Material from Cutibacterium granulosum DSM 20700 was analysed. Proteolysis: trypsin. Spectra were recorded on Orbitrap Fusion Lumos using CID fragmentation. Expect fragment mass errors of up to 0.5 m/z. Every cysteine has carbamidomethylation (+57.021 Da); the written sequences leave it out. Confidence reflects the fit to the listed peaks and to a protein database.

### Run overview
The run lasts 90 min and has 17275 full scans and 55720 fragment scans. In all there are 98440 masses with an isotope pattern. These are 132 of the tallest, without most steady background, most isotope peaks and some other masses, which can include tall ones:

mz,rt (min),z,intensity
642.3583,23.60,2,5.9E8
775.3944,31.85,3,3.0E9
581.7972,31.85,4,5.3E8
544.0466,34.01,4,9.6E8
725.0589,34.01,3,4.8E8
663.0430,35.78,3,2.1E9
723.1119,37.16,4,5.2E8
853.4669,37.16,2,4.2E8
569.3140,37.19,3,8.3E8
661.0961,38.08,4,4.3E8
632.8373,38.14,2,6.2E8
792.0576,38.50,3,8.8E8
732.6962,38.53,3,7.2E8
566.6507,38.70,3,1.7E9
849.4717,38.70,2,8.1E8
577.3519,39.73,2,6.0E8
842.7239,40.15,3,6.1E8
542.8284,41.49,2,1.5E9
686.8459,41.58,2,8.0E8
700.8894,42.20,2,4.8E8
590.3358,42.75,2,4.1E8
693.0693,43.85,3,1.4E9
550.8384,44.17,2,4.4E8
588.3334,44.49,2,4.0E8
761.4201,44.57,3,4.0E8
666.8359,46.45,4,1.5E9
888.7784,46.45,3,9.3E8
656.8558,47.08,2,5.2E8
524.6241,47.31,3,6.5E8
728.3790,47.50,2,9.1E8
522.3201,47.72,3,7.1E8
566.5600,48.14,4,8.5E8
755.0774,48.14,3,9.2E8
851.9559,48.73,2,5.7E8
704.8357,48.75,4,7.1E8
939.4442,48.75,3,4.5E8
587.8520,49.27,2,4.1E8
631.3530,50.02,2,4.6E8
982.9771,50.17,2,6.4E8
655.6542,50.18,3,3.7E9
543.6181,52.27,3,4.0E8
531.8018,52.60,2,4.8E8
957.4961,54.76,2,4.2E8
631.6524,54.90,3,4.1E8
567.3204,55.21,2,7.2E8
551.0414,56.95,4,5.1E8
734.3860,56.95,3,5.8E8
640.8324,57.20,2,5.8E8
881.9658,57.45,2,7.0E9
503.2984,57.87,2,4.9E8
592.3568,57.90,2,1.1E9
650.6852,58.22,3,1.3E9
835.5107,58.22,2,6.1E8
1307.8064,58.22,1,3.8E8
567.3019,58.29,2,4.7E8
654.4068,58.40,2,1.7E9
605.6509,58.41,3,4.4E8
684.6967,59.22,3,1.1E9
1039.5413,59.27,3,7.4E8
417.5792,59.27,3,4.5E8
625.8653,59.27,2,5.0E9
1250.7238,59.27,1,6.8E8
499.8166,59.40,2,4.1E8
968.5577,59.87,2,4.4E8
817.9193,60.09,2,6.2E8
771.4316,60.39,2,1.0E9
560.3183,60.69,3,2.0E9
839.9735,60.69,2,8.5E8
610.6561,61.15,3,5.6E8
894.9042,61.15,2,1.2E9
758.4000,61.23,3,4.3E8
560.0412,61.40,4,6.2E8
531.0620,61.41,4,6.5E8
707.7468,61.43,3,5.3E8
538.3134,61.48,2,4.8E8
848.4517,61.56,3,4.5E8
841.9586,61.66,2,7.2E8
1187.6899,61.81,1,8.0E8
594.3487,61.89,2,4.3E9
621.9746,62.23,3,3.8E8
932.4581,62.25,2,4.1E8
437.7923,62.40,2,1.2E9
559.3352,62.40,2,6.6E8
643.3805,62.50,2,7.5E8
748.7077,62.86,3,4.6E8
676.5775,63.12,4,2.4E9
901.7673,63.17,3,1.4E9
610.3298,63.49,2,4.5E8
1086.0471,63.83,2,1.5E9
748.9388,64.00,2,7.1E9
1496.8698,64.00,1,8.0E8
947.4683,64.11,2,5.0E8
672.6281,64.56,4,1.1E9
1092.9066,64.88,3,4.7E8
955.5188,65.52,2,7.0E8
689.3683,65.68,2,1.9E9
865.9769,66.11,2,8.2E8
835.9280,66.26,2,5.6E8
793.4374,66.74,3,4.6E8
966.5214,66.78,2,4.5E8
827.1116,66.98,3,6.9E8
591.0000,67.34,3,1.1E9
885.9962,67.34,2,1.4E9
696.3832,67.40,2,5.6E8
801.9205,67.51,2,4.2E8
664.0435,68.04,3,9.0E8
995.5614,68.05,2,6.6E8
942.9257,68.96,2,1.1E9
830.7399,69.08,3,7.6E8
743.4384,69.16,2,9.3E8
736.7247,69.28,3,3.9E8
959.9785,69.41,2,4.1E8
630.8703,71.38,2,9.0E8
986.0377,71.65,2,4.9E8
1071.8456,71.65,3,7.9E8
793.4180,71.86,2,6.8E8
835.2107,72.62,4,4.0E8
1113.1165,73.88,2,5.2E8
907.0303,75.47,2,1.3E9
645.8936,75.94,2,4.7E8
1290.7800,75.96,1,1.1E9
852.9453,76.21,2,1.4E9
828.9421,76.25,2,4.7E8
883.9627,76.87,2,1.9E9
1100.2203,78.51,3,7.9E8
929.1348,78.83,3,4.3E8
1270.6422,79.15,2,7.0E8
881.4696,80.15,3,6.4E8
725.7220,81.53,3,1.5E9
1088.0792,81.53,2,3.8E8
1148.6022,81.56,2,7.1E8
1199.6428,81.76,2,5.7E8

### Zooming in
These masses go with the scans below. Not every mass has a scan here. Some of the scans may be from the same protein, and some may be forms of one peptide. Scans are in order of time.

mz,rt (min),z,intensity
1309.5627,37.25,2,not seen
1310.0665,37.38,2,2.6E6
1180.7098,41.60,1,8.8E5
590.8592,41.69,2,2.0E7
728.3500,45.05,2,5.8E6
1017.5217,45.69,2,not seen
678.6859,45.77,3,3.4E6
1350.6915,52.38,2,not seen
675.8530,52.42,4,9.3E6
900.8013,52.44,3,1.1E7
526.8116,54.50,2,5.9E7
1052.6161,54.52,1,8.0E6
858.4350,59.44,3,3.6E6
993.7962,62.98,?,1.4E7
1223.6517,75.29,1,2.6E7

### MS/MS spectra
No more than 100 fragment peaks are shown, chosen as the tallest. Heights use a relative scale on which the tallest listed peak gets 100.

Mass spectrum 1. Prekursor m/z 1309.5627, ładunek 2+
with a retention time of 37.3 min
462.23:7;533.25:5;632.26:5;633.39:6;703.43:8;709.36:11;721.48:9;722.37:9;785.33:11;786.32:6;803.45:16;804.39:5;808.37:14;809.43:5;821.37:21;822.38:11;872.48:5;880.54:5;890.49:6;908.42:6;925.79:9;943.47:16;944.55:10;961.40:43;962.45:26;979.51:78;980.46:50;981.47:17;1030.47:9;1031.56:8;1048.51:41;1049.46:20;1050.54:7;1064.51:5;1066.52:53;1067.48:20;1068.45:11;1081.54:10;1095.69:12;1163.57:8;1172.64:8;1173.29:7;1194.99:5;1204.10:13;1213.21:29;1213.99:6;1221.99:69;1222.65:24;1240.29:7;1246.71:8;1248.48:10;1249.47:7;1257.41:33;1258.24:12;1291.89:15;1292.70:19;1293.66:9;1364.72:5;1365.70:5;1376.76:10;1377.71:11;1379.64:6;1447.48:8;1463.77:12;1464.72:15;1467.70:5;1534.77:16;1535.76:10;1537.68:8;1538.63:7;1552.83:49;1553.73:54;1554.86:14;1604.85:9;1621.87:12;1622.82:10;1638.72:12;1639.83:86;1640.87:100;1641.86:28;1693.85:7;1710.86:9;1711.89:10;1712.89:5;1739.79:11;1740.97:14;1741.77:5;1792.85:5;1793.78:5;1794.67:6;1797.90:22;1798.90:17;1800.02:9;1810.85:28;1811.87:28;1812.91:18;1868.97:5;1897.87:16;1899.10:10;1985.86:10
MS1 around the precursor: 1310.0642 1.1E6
Plausible peptides:
#1 ASSAGSDSSASASPESSATTASSTADAVAS - 99%
Assigned peaks: 462.23 is y(5) | 533.25 is y(6) +A | 721.48 is y(8) +ST | 808.37 is y(9) +S | 1081.54 is y(12) +TTA | 1552.83 is y(17) | 1639.83 is y(18) +S | 1710.86 is y(19) +A | 1797.90 is y(20) +S | 1868.97 is y(21) +A | 821.37 is b(10) | 908.42 is b(11) +S | 979.51 is b(12) +A | 1066.52 is b(13) +S | 1163.57 is b(14) +P | 1292.70 is b(15) +E | 1379.64 is b(16) +S | 1537.68 is b(18) +SA | 1638.72 is b(19) +T | 1739.79 is b(20) +T | 1810.85 is b(21) +A | 1897.87 is b(22) +S | 703.43 is y(8)-H2O | 1222.65 is y(14)-NH3 | 1534.77 is y(17)-H2O | 803.45 is b(10)-H2O | 890.49 is b(11)-H2O | 961.40 is b(12)-H2O | 1048.51 is b(13)-H2O | 1792.85 is b(21)-H2O | 722.37 is a(9) | 880.54 is a(11) | 809.43 is y(9) 13C | 822.38 is b(10) 13C | 962.45 is b(12)-H2O 13C | 1049.46 is b(13)-H2O 13C | 1067.48 is b(13) 13C | 1293.66 is b(15) 13C | 1535.76 is y(17)-H2O 13C | 1538.63 is b(18) 13C | 1553.73 is y(17) 13C | 1640.87 is y(18) 13C | 1740.97 is b(20) 13C | 1793.78 is b(21)-H2O 13C | 1798.90 is y(20) 13C | 1811.87 is b(21) 13C

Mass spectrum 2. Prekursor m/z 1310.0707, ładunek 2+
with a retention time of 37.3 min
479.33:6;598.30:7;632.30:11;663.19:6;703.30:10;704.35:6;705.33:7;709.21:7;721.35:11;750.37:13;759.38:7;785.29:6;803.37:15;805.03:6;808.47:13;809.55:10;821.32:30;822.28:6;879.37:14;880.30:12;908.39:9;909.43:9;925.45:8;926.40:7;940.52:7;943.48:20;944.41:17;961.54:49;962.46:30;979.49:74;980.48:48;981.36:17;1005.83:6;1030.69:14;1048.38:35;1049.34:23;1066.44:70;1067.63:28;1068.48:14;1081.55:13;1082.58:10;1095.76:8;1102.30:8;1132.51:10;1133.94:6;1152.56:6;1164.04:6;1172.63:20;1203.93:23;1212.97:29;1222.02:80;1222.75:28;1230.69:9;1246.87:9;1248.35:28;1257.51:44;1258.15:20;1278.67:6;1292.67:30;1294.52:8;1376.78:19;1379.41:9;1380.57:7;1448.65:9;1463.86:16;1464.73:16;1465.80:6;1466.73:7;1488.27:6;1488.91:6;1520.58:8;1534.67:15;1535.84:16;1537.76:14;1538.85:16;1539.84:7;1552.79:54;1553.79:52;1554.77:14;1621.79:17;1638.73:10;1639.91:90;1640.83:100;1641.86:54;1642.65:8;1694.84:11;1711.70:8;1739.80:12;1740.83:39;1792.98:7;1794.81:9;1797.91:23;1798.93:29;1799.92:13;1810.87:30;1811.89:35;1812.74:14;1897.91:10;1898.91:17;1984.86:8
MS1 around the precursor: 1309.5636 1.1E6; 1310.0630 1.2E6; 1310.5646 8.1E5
Plausible peptides:
#1 ASSAGSDSSASASPESSATTASSTADAVAS isolated at M+1 - 99%
Assigned peaks: 721.35 is y(8) | 808.47 is y(9) +S | 879.37 is y(10) +A | 1081.55 is y(12) +TT | 1152.56 is y(13) +A | 1552.79 is y(17) | 1639.91 is y(18) +S | 1797.91 is y(20) +SA | 663.19 is b(8) | 750.37 is b(9) +S | 821.32 is b(10) +A | 908.39 is b(11) +S | 979.49 is b(12) +A | 1066.44 is b(13) +S | 1292.67 is b(15) +PE | 1466.73 is b(17) +SS | 1537.76 is b(18) +A | 1638.73 is b(19) +T | 1739.80 is b(20) +T | 1810.87 is b(21) +A | 1897.91 is b(22) +S | 1984.86 is b(23) +S | 803.37 is b(10)-H2O | 961.54 is b(12)-H2O | 1048.38 is b(13)-H2O | 1448.65 is b(17)-H2O | 1792.98 is b(21)-H2O | 822.28 is b(10) 13C | 962.46 is b(12)-H2O 13C | 1049.34 is b(13)-H2O 13C | 1067.63 is b(13) 13C | 1082.58 is y(12) 13C | 1538.85 is b(18) 13C | 1553.79 is y(17) 13C | 1640.83 is y(18) 13C | 1798.93 is y(20) 13C | 1811.89 is b(21) 13C

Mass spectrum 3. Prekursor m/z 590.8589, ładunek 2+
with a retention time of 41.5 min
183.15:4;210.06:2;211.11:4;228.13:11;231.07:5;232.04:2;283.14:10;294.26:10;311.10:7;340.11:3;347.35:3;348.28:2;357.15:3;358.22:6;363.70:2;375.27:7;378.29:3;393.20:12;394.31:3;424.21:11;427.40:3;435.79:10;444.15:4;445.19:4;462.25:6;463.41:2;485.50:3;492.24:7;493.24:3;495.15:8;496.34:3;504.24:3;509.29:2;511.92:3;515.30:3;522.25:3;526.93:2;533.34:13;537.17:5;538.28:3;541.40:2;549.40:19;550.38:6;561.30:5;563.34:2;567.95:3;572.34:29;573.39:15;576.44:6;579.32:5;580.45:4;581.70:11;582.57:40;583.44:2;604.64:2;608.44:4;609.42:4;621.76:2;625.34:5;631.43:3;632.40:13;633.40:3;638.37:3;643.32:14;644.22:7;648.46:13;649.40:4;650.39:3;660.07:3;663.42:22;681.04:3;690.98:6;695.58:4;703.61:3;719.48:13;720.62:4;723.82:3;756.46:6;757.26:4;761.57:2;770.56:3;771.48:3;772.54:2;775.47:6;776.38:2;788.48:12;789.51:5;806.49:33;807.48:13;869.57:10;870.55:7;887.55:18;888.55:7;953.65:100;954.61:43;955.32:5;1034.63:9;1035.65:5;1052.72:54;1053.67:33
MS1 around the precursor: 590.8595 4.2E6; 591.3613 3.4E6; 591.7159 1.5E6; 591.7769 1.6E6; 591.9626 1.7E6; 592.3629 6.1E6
Plausible peptides:
#1 KVFSAVGVVFK - 99%
Assigned peaks: 294.26 is y(2) +FK | 393.20 is y(3) +V | 549.40 is y(5) +GV | 648.46 is y(6) +V | 719.48 is y(7) +A | 806.49 is y(8) +S | 953.65 is y(9) +F | 1052.72 is y(10) +V | 228.13 is b(2) +KV | 462.25 is b(4) +FS | 533.34 is b(5) +A | 632.40 is b(6) +V | 788.48 is b(8) +GV | 887.55 is b(9) +V | 1034.63 is b(10) +F | 631.43 is y(6)-NH3 | 211.11 is b(2)-NH3 | 358.22 is b(3)-NH3 | 515.30 is b(5)-H2O | 770.56 is b(8)-H2O | 869.57 is b(9)-H2O | 347.35 is a(3) | 581.70 is prec-H2O^2 | 394.31 is y(3) 13C | 463.41 is b(4) 13C | 550.38 is y(5) 13C | 633.40 is b(6) 13C | 649.40 is y(6) 13C | 720.62 is y(7) 13C | 807.48 is y(8) 13C | 888.55 is b(9) 13C | 954.61 is y(9) 13C | 1053.67 is y(10) 13C

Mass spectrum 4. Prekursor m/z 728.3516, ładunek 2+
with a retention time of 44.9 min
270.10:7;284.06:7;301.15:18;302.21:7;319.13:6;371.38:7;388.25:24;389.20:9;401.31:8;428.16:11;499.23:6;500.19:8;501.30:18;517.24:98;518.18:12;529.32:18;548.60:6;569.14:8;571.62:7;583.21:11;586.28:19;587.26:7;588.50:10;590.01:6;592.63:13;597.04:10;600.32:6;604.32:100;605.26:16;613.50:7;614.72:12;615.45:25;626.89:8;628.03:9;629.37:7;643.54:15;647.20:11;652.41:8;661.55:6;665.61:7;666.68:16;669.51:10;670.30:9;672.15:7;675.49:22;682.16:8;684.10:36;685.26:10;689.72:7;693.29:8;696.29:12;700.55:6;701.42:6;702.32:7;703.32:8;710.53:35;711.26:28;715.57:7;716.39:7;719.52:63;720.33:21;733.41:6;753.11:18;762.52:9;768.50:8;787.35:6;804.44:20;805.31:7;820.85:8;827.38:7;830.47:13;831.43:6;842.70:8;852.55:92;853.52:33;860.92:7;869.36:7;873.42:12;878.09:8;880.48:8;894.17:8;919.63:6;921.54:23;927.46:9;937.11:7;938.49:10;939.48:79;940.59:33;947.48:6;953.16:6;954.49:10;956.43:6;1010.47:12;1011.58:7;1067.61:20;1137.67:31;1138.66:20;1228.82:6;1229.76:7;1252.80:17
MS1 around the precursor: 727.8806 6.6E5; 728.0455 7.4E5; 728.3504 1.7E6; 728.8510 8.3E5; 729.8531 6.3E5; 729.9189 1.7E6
Plausible peptides:
#1 GLSGMHLGVSPTN(+0.98)NA - 90%
#2 GLSGMHLGVSPTNN(+0.98)A - 5%
Too few site-determining ions to place the modification firmly.
Assigned peaks, assuming the first: 319.13 is y(3) +N(+0.98)NA | 517.24 is y(5) +PT | 604.32 is y(6) +S | 703.32 is y(7) +V | 873.42 is y(9) +LG | 1010.47 is y(10) +H | 643.54 is y(13)^2 +SGM | 583.21 is b(6) | 696.29 is b(7) +L | 852.55 is b(9) +GV | 939.48 is b(10) +S | 1137.67 is b(12) +PT | 1252.80 is b(13) +N(+0.98) | 684.10 is b(14)^2 +N | 301.15 is y(3)-H2O | 499.23 is y(5)-H2O | 500.19 is y(5)-NH3 | 586.28 is y(6)-H2O | 428.16 is b(5)-H2O | 921.54 is b(10)-H2O | 719.52 is prec-H2O^2 | 518.18 is y(5) 13C | 605.26 is y(6) 13C | 853.52 is b(9) 13C | 940.59 is b(10) 13C | 1011.58 is y(10) 13C | 1138.66 is b(12) 13C

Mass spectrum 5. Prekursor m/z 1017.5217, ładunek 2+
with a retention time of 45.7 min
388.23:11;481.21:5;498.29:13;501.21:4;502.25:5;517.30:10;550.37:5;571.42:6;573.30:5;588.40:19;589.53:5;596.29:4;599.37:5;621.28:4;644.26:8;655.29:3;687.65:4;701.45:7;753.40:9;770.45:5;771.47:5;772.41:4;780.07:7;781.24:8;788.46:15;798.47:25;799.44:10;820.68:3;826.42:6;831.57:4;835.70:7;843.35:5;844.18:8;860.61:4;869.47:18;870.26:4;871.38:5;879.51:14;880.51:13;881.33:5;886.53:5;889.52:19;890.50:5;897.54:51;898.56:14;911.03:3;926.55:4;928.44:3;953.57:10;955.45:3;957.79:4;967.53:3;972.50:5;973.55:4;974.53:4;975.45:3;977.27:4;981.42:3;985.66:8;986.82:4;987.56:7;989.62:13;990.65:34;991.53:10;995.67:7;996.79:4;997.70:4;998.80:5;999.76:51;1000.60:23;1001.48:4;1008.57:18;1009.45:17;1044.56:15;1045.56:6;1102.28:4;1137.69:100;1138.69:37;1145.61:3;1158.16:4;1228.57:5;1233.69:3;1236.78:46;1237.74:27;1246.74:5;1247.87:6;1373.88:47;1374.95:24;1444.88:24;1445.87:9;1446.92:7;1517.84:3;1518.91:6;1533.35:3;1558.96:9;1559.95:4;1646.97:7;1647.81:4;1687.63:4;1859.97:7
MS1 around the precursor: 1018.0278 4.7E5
Plausible peptides:
#1 YLAQNAHVFTTSIAENVR - 99%
Assigned peaks: 388.23 is y(3) +NVR | 517.30 is y(4) +E | 588.40 is y(5) +A | 701.45 is y(6) +I | 788.46 is y(7) +S | 889.52 is y(8) +T | 990.65 is y(9) +T | 1137.69 is y(10) +F | 1236.78 is y(11) +V | 1373.88 is y(12) +H | 1444.88 is y(13) +A | 1558.96 is y(14) +N | 780.07 is y(14)^2 | 844.18 is y(15)^2 +Q | 798.47 is b(7) | 897.54 is b(8) +V | 1044.56 is b(9) +F | 1145.61 is b(10) +T | 1246.74 is b(11) +T | 1517.84 is b(14) +SIA | 1646.97 is b(15) +E | 1859.97 is b(17) +NV | 571.42 is y(5)-NH3 | 972.50 is y(9)-H2O | 573.30 is b(5)-NH3 | 644.26 is b(6)-NH3 | 879.51 is b(8)-H2O | 869.47 is a(8) | 1008.57 is prec-H2O^2 | 589.53 is y(5) 13C | 799.44 is b(7) 13C | 890.50 is y(8) 13C | 898.56 is b(8) 13C | 991.53 is y(9) 13C | 1045.56 is b(9) 13C | 1138.69 is y(10) 13C | 1237.74 is y(11) 13C | 1374.95 is y(12) 13C | 1445.87 is y(13) 13C | 1559.95 is y(14) 13C | 1647.81 is b(15) 13C

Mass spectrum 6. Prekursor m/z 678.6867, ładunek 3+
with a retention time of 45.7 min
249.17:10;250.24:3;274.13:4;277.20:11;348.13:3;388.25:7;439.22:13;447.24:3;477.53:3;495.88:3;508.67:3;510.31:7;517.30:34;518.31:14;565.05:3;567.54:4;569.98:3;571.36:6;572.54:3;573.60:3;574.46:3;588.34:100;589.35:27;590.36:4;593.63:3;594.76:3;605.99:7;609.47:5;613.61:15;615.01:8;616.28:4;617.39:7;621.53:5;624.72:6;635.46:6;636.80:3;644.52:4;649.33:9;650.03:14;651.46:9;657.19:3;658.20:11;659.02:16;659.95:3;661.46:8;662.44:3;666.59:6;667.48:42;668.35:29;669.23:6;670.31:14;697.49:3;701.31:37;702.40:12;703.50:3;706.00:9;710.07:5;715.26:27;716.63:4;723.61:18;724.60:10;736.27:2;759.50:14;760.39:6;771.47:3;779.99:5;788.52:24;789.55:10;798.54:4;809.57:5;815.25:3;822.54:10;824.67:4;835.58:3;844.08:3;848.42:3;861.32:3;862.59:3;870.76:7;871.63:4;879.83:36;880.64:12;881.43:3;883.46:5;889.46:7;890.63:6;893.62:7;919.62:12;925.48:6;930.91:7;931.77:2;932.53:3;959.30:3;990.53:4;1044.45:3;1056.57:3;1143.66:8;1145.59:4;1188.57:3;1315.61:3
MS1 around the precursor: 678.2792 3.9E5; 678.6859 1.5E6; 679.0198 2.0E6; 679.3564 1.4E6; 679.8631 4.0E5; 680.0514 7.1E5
The same neutral mass as scan 5, in a different charge state and at about the same time. Recurring here: that scan's y(4), y(5), y(6), y(7), y(8), y(9), y(14)^2 and y(15)^2.
Plausible peptides:
#1 YLAQNAHVFTTSIAENVR - 99%
Assigned peaks: 274.13 is y(2) +VR | 388.25 is y(3) +N | 517.30 is y(4) +E | 588.34 is y(5) +A | 701.31 is y(6) +I | 788.52 is y(7) +S | 889.46 is y(8) +T | 990.53 is y(9) +T | 495.88 is y(9)^2 | 779.99 is y(14)^2 | 844.08 is y(15)^2 +Q | 879.83 is y(16)^2 +A | 277.20 is b(2) +YL | 348.13 is b(3) +A | 661.46 is b(6) +QNA | 798.54 is b(7) +H | 1145.59 is b(10) +VFT | 667.48 is b(12)^2 +TS | 759.50 is b(14)^2 +IA | 615.01 is b(11)-H2O^2 | 249.17 is a(2) | 518.31 is y(4) 13C | 589.35 is y(5) 13C | 662.44 is b(6) 13C | 702.40 is y(6) 13C | 789.55 is y(7) 13C

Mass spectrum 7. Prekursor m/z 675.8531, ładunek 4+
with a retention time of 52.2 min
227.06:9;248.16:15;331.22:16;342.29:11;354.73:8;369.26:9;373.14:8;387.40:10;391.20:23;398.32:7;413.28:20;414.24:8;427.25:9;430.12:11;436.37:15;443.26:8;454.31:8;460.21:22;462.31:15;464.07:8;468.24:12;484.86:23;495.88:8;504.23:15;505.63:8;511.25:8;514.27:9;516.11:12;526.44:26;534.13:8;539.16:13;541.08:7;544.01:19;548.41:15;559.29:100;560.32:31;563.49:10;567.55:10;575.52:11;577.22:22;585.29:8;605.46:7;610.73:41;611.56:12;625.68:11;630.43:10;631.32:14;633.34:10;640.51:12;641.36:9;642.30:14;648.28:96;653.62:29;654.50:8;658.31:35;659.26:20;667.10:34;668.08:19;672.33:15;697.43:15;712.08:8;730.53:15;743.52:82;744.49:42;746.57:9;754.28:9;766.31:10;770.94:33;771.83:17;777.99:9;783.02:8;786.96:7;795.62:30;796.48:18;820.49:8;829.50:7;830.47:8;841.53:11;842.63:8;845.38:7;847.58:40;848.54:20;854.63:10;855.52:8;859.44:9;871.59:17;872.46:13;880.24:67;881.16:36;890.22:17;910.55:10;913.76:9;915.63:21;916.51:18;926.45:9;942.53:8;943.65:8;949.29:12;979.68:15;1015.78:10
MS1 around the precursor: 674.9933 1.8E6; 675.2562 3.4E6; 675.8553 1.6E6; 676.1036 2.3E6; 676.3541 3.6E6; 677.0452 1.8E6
Plausible peptides:
#1 KGGDEGDPIVTAHPESPAAQAIVELAK - 99%
Assigned peaks: 331.22 is y(3) +LAK | 460.21 is y(4) +E | 559.29 is y(5) +V | 672.33 is y(6) +I | 743.52 is y(7) +A | 942.53 is y(9) +AQ | 484.86 is b(10)^2 | 880.24 is b(18)^2 | 915.63 is b(19)^2 +A | 610.73 is b(19)^3 | 979.68 is b(20)^2 +Q | 443.26 is y(4)-NH3 | 786.96 is b(16)-H2O^2 | 560.32 is y(5) 13C | 744.49 is y(7) 13C

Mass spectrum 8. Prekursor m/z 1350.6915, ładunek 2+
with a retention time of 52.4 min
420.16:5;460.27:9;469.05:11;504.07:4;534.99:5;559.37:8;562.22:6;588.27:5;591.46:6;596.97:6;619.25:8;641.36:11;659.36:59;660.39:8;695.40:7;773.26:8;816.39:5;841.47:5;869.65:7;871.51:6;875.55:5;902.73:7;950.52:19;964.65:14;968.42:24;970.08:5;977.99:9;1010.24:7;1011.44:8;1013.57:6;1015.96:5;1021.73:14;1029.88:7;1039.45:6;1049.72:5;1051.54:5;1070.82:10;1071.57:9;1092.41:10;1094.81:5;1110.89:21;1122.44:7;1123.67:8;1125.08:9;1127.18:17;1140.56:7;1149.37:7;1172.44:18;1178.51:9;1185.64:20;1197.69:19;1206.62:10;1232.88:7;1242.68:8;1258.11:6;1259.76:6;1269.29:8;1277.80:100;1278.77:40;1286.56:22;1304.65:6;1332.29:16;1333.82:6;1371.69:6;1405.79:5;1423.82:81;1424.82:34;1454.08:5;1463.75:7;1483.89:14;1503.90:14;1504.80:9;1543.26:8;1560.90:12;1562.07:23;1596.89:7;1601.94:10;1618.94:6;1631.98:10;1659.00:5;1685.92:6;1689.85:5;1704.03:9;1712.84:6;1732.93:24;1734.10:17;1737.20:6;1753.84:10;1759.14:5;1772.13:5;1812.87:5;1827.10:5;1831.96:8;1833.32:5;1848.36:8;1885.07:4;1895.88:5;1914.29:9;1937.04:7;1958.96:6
Plausible peptides:
#1 KGGDEGDPIVTAHPESPAAQAIVELAK - 90%
Assigned peaks: 460.27 is y(4) | 559.37 is y(5) +V | 871.51 is y(8) +QAI | 1013.57 is y(10) +AA | 1110.89 is y(11) +P | 1197.69 is y(12) +S | 1423.82 is y(14) +PE | 1560.90 is y(15) +H | 1631.98 is y(16) +A | 1732.93 is y(17) +T | 1831.96 is y(18) +V | 1021.73 is y(20)^2 +PI | 1172.44 is y(23)^2 +EGD | 1286.56 is y(26)^2 +GGD | 659.36 is b(7) | 968.42 is b(10) +PIV | 1140.56 is b(12) +TA | 1503.90 is b(15) +HPE | 1185.64 is b(24)^2 | 1405.79 is y(14)-H2O | 641.36 is b(7)-H2O | 950.52 is b(10)-H2O | 1051.54 is b(11)-H2O | 1123.67 is b(12)-NH3 | 1259.76 is b(13)-H2O | 1812.87 is b(19)-NH3 | 841.47 is a(9) | 1277.80 is b(13) or b(26)^2 | 660.39 is b(7) 13C | 1424.82 is y(14) 13C | 1504.80 is b(15) 13C | 1734.10 is y(17) 13C

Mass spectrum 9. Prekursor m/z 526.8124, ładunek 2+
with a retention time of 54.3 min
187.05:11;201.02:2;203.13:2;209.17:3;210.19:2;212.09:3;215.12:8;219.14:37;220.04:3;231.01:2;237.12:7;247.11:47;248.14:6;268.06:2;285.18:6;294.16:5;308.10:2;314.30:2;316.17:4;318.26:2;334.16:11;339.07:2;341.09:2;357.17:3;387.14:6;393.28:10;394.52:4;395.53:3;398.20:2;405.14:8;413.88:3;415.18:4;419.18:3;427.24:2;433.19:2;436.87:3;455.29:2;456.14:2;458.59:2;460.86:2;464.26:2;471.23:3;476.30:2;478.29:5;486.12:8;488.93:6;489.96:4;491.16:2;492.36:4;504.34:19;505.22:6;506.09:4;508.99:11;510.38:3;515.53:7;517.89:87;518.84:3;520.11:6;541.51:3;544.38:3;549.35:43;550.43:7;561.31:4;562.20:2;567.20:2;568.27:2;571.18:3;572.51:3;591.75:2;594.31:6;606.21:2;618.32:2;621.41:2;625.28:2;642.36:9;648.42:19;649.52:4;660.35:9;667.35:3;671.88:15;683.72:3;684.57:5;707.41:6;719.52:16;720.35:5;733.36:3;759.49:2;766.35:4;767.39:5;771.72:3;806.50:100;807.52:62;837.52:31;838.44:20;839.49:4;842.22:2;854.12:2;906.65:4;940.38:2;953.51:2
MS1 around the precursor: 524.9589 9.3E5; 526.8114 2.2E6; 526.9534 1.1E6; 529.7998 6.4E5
Compared with scan 3, this peptide measures about 128.09 Da lighter. Recurring here: scan 3's y(2), y(3), y(5), y(6), y(7) and y(8). Moved by the same mass: that scan's b(4) to 334.16 (b(3) here), b(5) to 405.14 (b(4) here), b(6) to 504.34 (b(5) here), b(8) to 660.35 (b(7) here), b(9) to 759.49 (b(8) here).
Plausible peptides:
#1 VFSAVGVVFK - 99%
Assigned peaks: 294.16 is y(2) +FK | 393.28 is y(3) +V | 492.36 is y(4) +V | 549.35 is y(5) +G | 648.42 is y(6) +V | 719.52 is y(7) +A | 806.50 is y(8) +S | 247.11 is b(2) +VF | 334.16 is b(3) +S | 405.14 is b(4) +A | 504.34 is b(5) +V | 561.31 is b(6) +G | 660.35 is b(7) +V | 759.49 is b(8) +V | 906.65 is b(9) +F | 316.17 is b(3)-H2O | 387.14 is b(4)-H2O | 642.36 is b(7)-H2O | 219.14 is a(2) | 517.89 is prec-H2O^2 | 505.22 is b(5) 13C | 550.43 is y(5) 13C | 649.52 is y(6) 13C | 720.35 is y(7) 13C | 807.52 is y(8) 13C

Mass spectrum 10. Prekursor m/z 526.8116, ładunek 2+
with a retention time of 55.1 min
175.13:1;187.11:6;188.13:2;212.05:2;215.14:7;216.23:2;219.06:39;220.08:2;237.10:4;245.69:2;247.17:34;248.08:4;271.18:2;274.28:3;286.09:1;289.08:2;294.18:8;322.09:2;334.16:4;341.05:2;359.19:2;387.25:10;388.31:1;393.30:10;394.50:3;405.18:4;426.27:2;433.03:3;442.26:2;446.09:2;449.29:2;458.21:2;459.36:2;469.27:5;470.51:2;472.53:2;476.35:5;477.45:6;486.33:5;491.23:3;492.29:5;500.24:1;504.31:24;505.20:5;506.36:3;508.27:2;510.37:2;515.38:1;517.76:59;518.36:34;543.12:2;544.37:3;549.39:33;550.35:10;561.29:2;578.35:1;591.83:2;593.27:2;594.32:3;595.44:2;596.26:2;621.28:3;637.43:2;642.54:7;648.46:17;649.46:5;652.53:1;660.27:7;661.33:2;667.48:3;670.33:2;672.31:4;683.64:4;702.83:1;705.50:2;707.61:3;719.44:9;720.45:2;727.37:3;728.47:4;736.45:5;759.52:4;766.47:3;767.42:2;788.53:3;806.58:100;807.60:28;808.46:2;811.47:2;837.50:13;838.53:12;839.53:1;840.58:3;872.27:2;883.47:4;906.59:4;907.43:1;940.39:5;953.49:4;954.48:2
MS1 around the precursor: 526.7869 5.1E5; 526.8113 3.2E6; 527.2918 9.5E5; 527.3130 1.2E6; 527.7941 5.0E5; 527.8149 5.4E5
Same precursor as scan 9. The peaks in common include that scan's b(9), y(2), y(3), y(4), y(5), y(6), y(7) and y(8).
Plausible peptides:
#1 VFSAVGVVFK - 99%
Assigned peaks: 294.18 is y(2) +FK | 393.30 is y(3) +V | 492.29 is y(4) +V | 549.39 is y(5) +G | 648.46 is y(6) +V | 719.44 is y(7) +A | 806.58 is y(8) +S | 953.49 is y(9) +F | 247.17 is b(2) +VF | 334.16 is b(3) +S | 405.18 is b(4) +A | 504.31 is b(5) +V | 759.52 is b(8) +GVV | 906.59 is b(9) +F | 788.53 is y(8)-H2O | 387.25 is b(4)-H2O | 486.33 is b(5)-H2O | 219.06 is a(2) | 476.35 is a(5) | 517.76 is prec-H2O^2 | 388.31 is b(4)-H2O 13C | 505.20 is b(5) 13C | 550.35 is y(5) 13C | 649.46 is y(6) 13C | 720.45 is y(7) 13C | 807.60 is y(8) 13C | 907.43 is b(9) 13C | 954.48 is y(9) 13C

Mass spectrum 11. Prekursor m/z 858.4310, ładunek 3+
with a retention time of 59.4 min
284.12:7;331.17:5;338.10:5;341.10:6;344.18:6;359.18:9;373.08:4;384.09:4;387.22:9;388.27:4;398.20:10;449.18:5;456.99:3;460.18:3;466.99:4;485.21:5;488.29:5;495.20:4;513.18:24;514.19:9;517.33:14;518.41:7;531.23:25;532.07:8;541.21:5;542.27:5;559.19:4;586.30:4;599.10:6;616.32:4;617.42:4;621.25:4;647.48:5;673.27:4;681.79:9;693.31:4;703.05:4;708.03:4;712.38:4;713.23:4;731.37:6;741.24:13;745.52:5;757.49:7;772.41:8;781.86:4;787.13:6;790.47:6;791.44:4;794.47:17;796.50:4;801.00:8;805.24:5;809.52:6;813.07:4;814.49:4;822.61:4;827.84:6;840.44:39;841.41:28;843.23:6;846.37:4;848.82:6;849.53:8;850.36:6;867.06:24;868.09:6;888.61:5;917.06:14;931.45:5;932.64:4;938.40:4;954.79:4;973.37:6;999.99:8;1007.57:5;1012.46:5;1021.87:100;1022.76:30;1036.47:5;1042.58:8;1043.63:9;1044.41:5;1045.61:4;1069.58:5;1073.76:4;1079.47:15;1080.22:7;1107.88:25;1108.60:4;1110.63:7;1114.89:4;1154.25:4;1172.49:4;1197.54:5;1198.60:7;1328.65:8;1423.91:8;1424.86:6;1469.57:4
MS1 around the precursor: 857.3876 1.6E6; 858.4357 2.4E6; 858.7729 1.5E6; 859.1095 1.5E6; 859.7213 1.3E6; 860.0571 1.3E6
Plausible peptides:
#1 GGDEGDPIVTAHPESPAAQ(+0.98)AIVELAK - 50%
#2 GGDEGDPIVTAHPESPAAQAIVELAK isolated at M+1 - 5%
#3 another sequence or form - 45%
The 1 Da shift has two readings: isotope or deamidation.
Assigned peaks, assuming the first: 460.18 is y(4) | 1198.60 is y(12) | 917.06 is y(18)^2 | 1021.87 is y(20)^2 +PI | 681.79 is y(20)^3 | 1079.47 is y(21)^2 +D | 1107.88 is y(22)^2 +G | 359.18 is b(4) | 531.23 is b(6) +GD | 741.24 is b(8) +PI | 840.44 is b(9) +V | 1012.46 is b(11) +TA | 398.20 is b(5)-H2O | 513.18 is b(6)-H2O | 514.19 is b(6)-H2O 13C | 532.07 is b(6) 13C

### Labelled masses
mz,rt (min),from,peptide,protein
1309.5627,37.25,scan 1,ASSAGSDSSASASPESSATTASSTADAVAS,FmdB family transcriptional regulator (U1GE68)
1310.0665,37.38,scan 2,ASSAGSDSSASASPESSATTASSTADAVAS isolated at M+1,FmdB family transcriptional regulator (U1GE68)
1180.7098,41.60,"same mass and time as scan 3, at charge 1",KVFSAVGVVFK,FmdB family transcriptional regulator (U1GE68)
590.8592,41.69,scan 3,KVFSAVGVVFK,FmdB family transcriptional regulator (U1GE68)
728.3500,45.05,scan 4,GLSGMHLGVSPTN(+0.98)NA (site uncertain),Iron-sulfur cluster carrier protein (A0A9X5LSM9)
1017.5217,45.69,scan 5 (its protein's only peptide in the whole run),YLAQNAHVFTTSIAENVR,"Thiol reductant ABC exporter, CydC subunit (U1EZP7) (rests on one peptide)"
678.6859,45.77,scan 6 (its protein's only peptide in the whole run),YLAQNAHVFTTSIAENVR,"Thiol reductant ABC exporter, CydC subunit (U1EZP7) (rests on one peptide)"
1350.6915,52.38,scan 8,KGGDEGDPIVTAHPESPAAQAIVELAK,Iron-sulfur cluster carrier protein (A0A9X5LSM9)
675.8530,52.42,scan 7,KGGDEGDPIVTAHPESPAAQAIVELAK,Iron-sulfur cluster carrier protein (A0A9X5LSM9)
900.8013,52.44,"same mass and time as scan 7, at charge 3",KGGDEGDPIVTAHPESPAAQAIVELAK,Iron-sulfur cluster carrier protein (A0A9X5LSM9)
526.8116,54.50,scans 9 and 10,VFSAVGVVFK,FmdB family transcriptional regulator (U1GE68)
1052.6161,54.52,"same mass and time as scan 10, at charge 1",VFSAVGVVFK,FmdB family transcriptional regulator (U1GE68)
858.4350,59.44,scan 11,GGDEGDPIVTAHPESPAAQ(+0.98)AIVELAK (uncertain),"Iron-sulfur cluster carrier protein (A0A9X5LSM9), if the peptide is right"
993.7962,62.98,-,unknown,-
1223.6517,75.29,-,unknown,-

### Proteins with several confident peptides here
- Scans 1, 2, 3, 9 and 10: 3 peptides of FmdB family transcriptional regulator (H641_09086, U1GE68). These scans cover residues 38-48 and 74-103 of its 103 residues.
- Scans 4, 7 and 8: 2 peptides of Iron-sulfur cluster carrier protein (L860_08140, A0A9X5LSM9). These scans cover residues 339-365 and 373-387 of its 387 residues. Scan 11 may belong here too.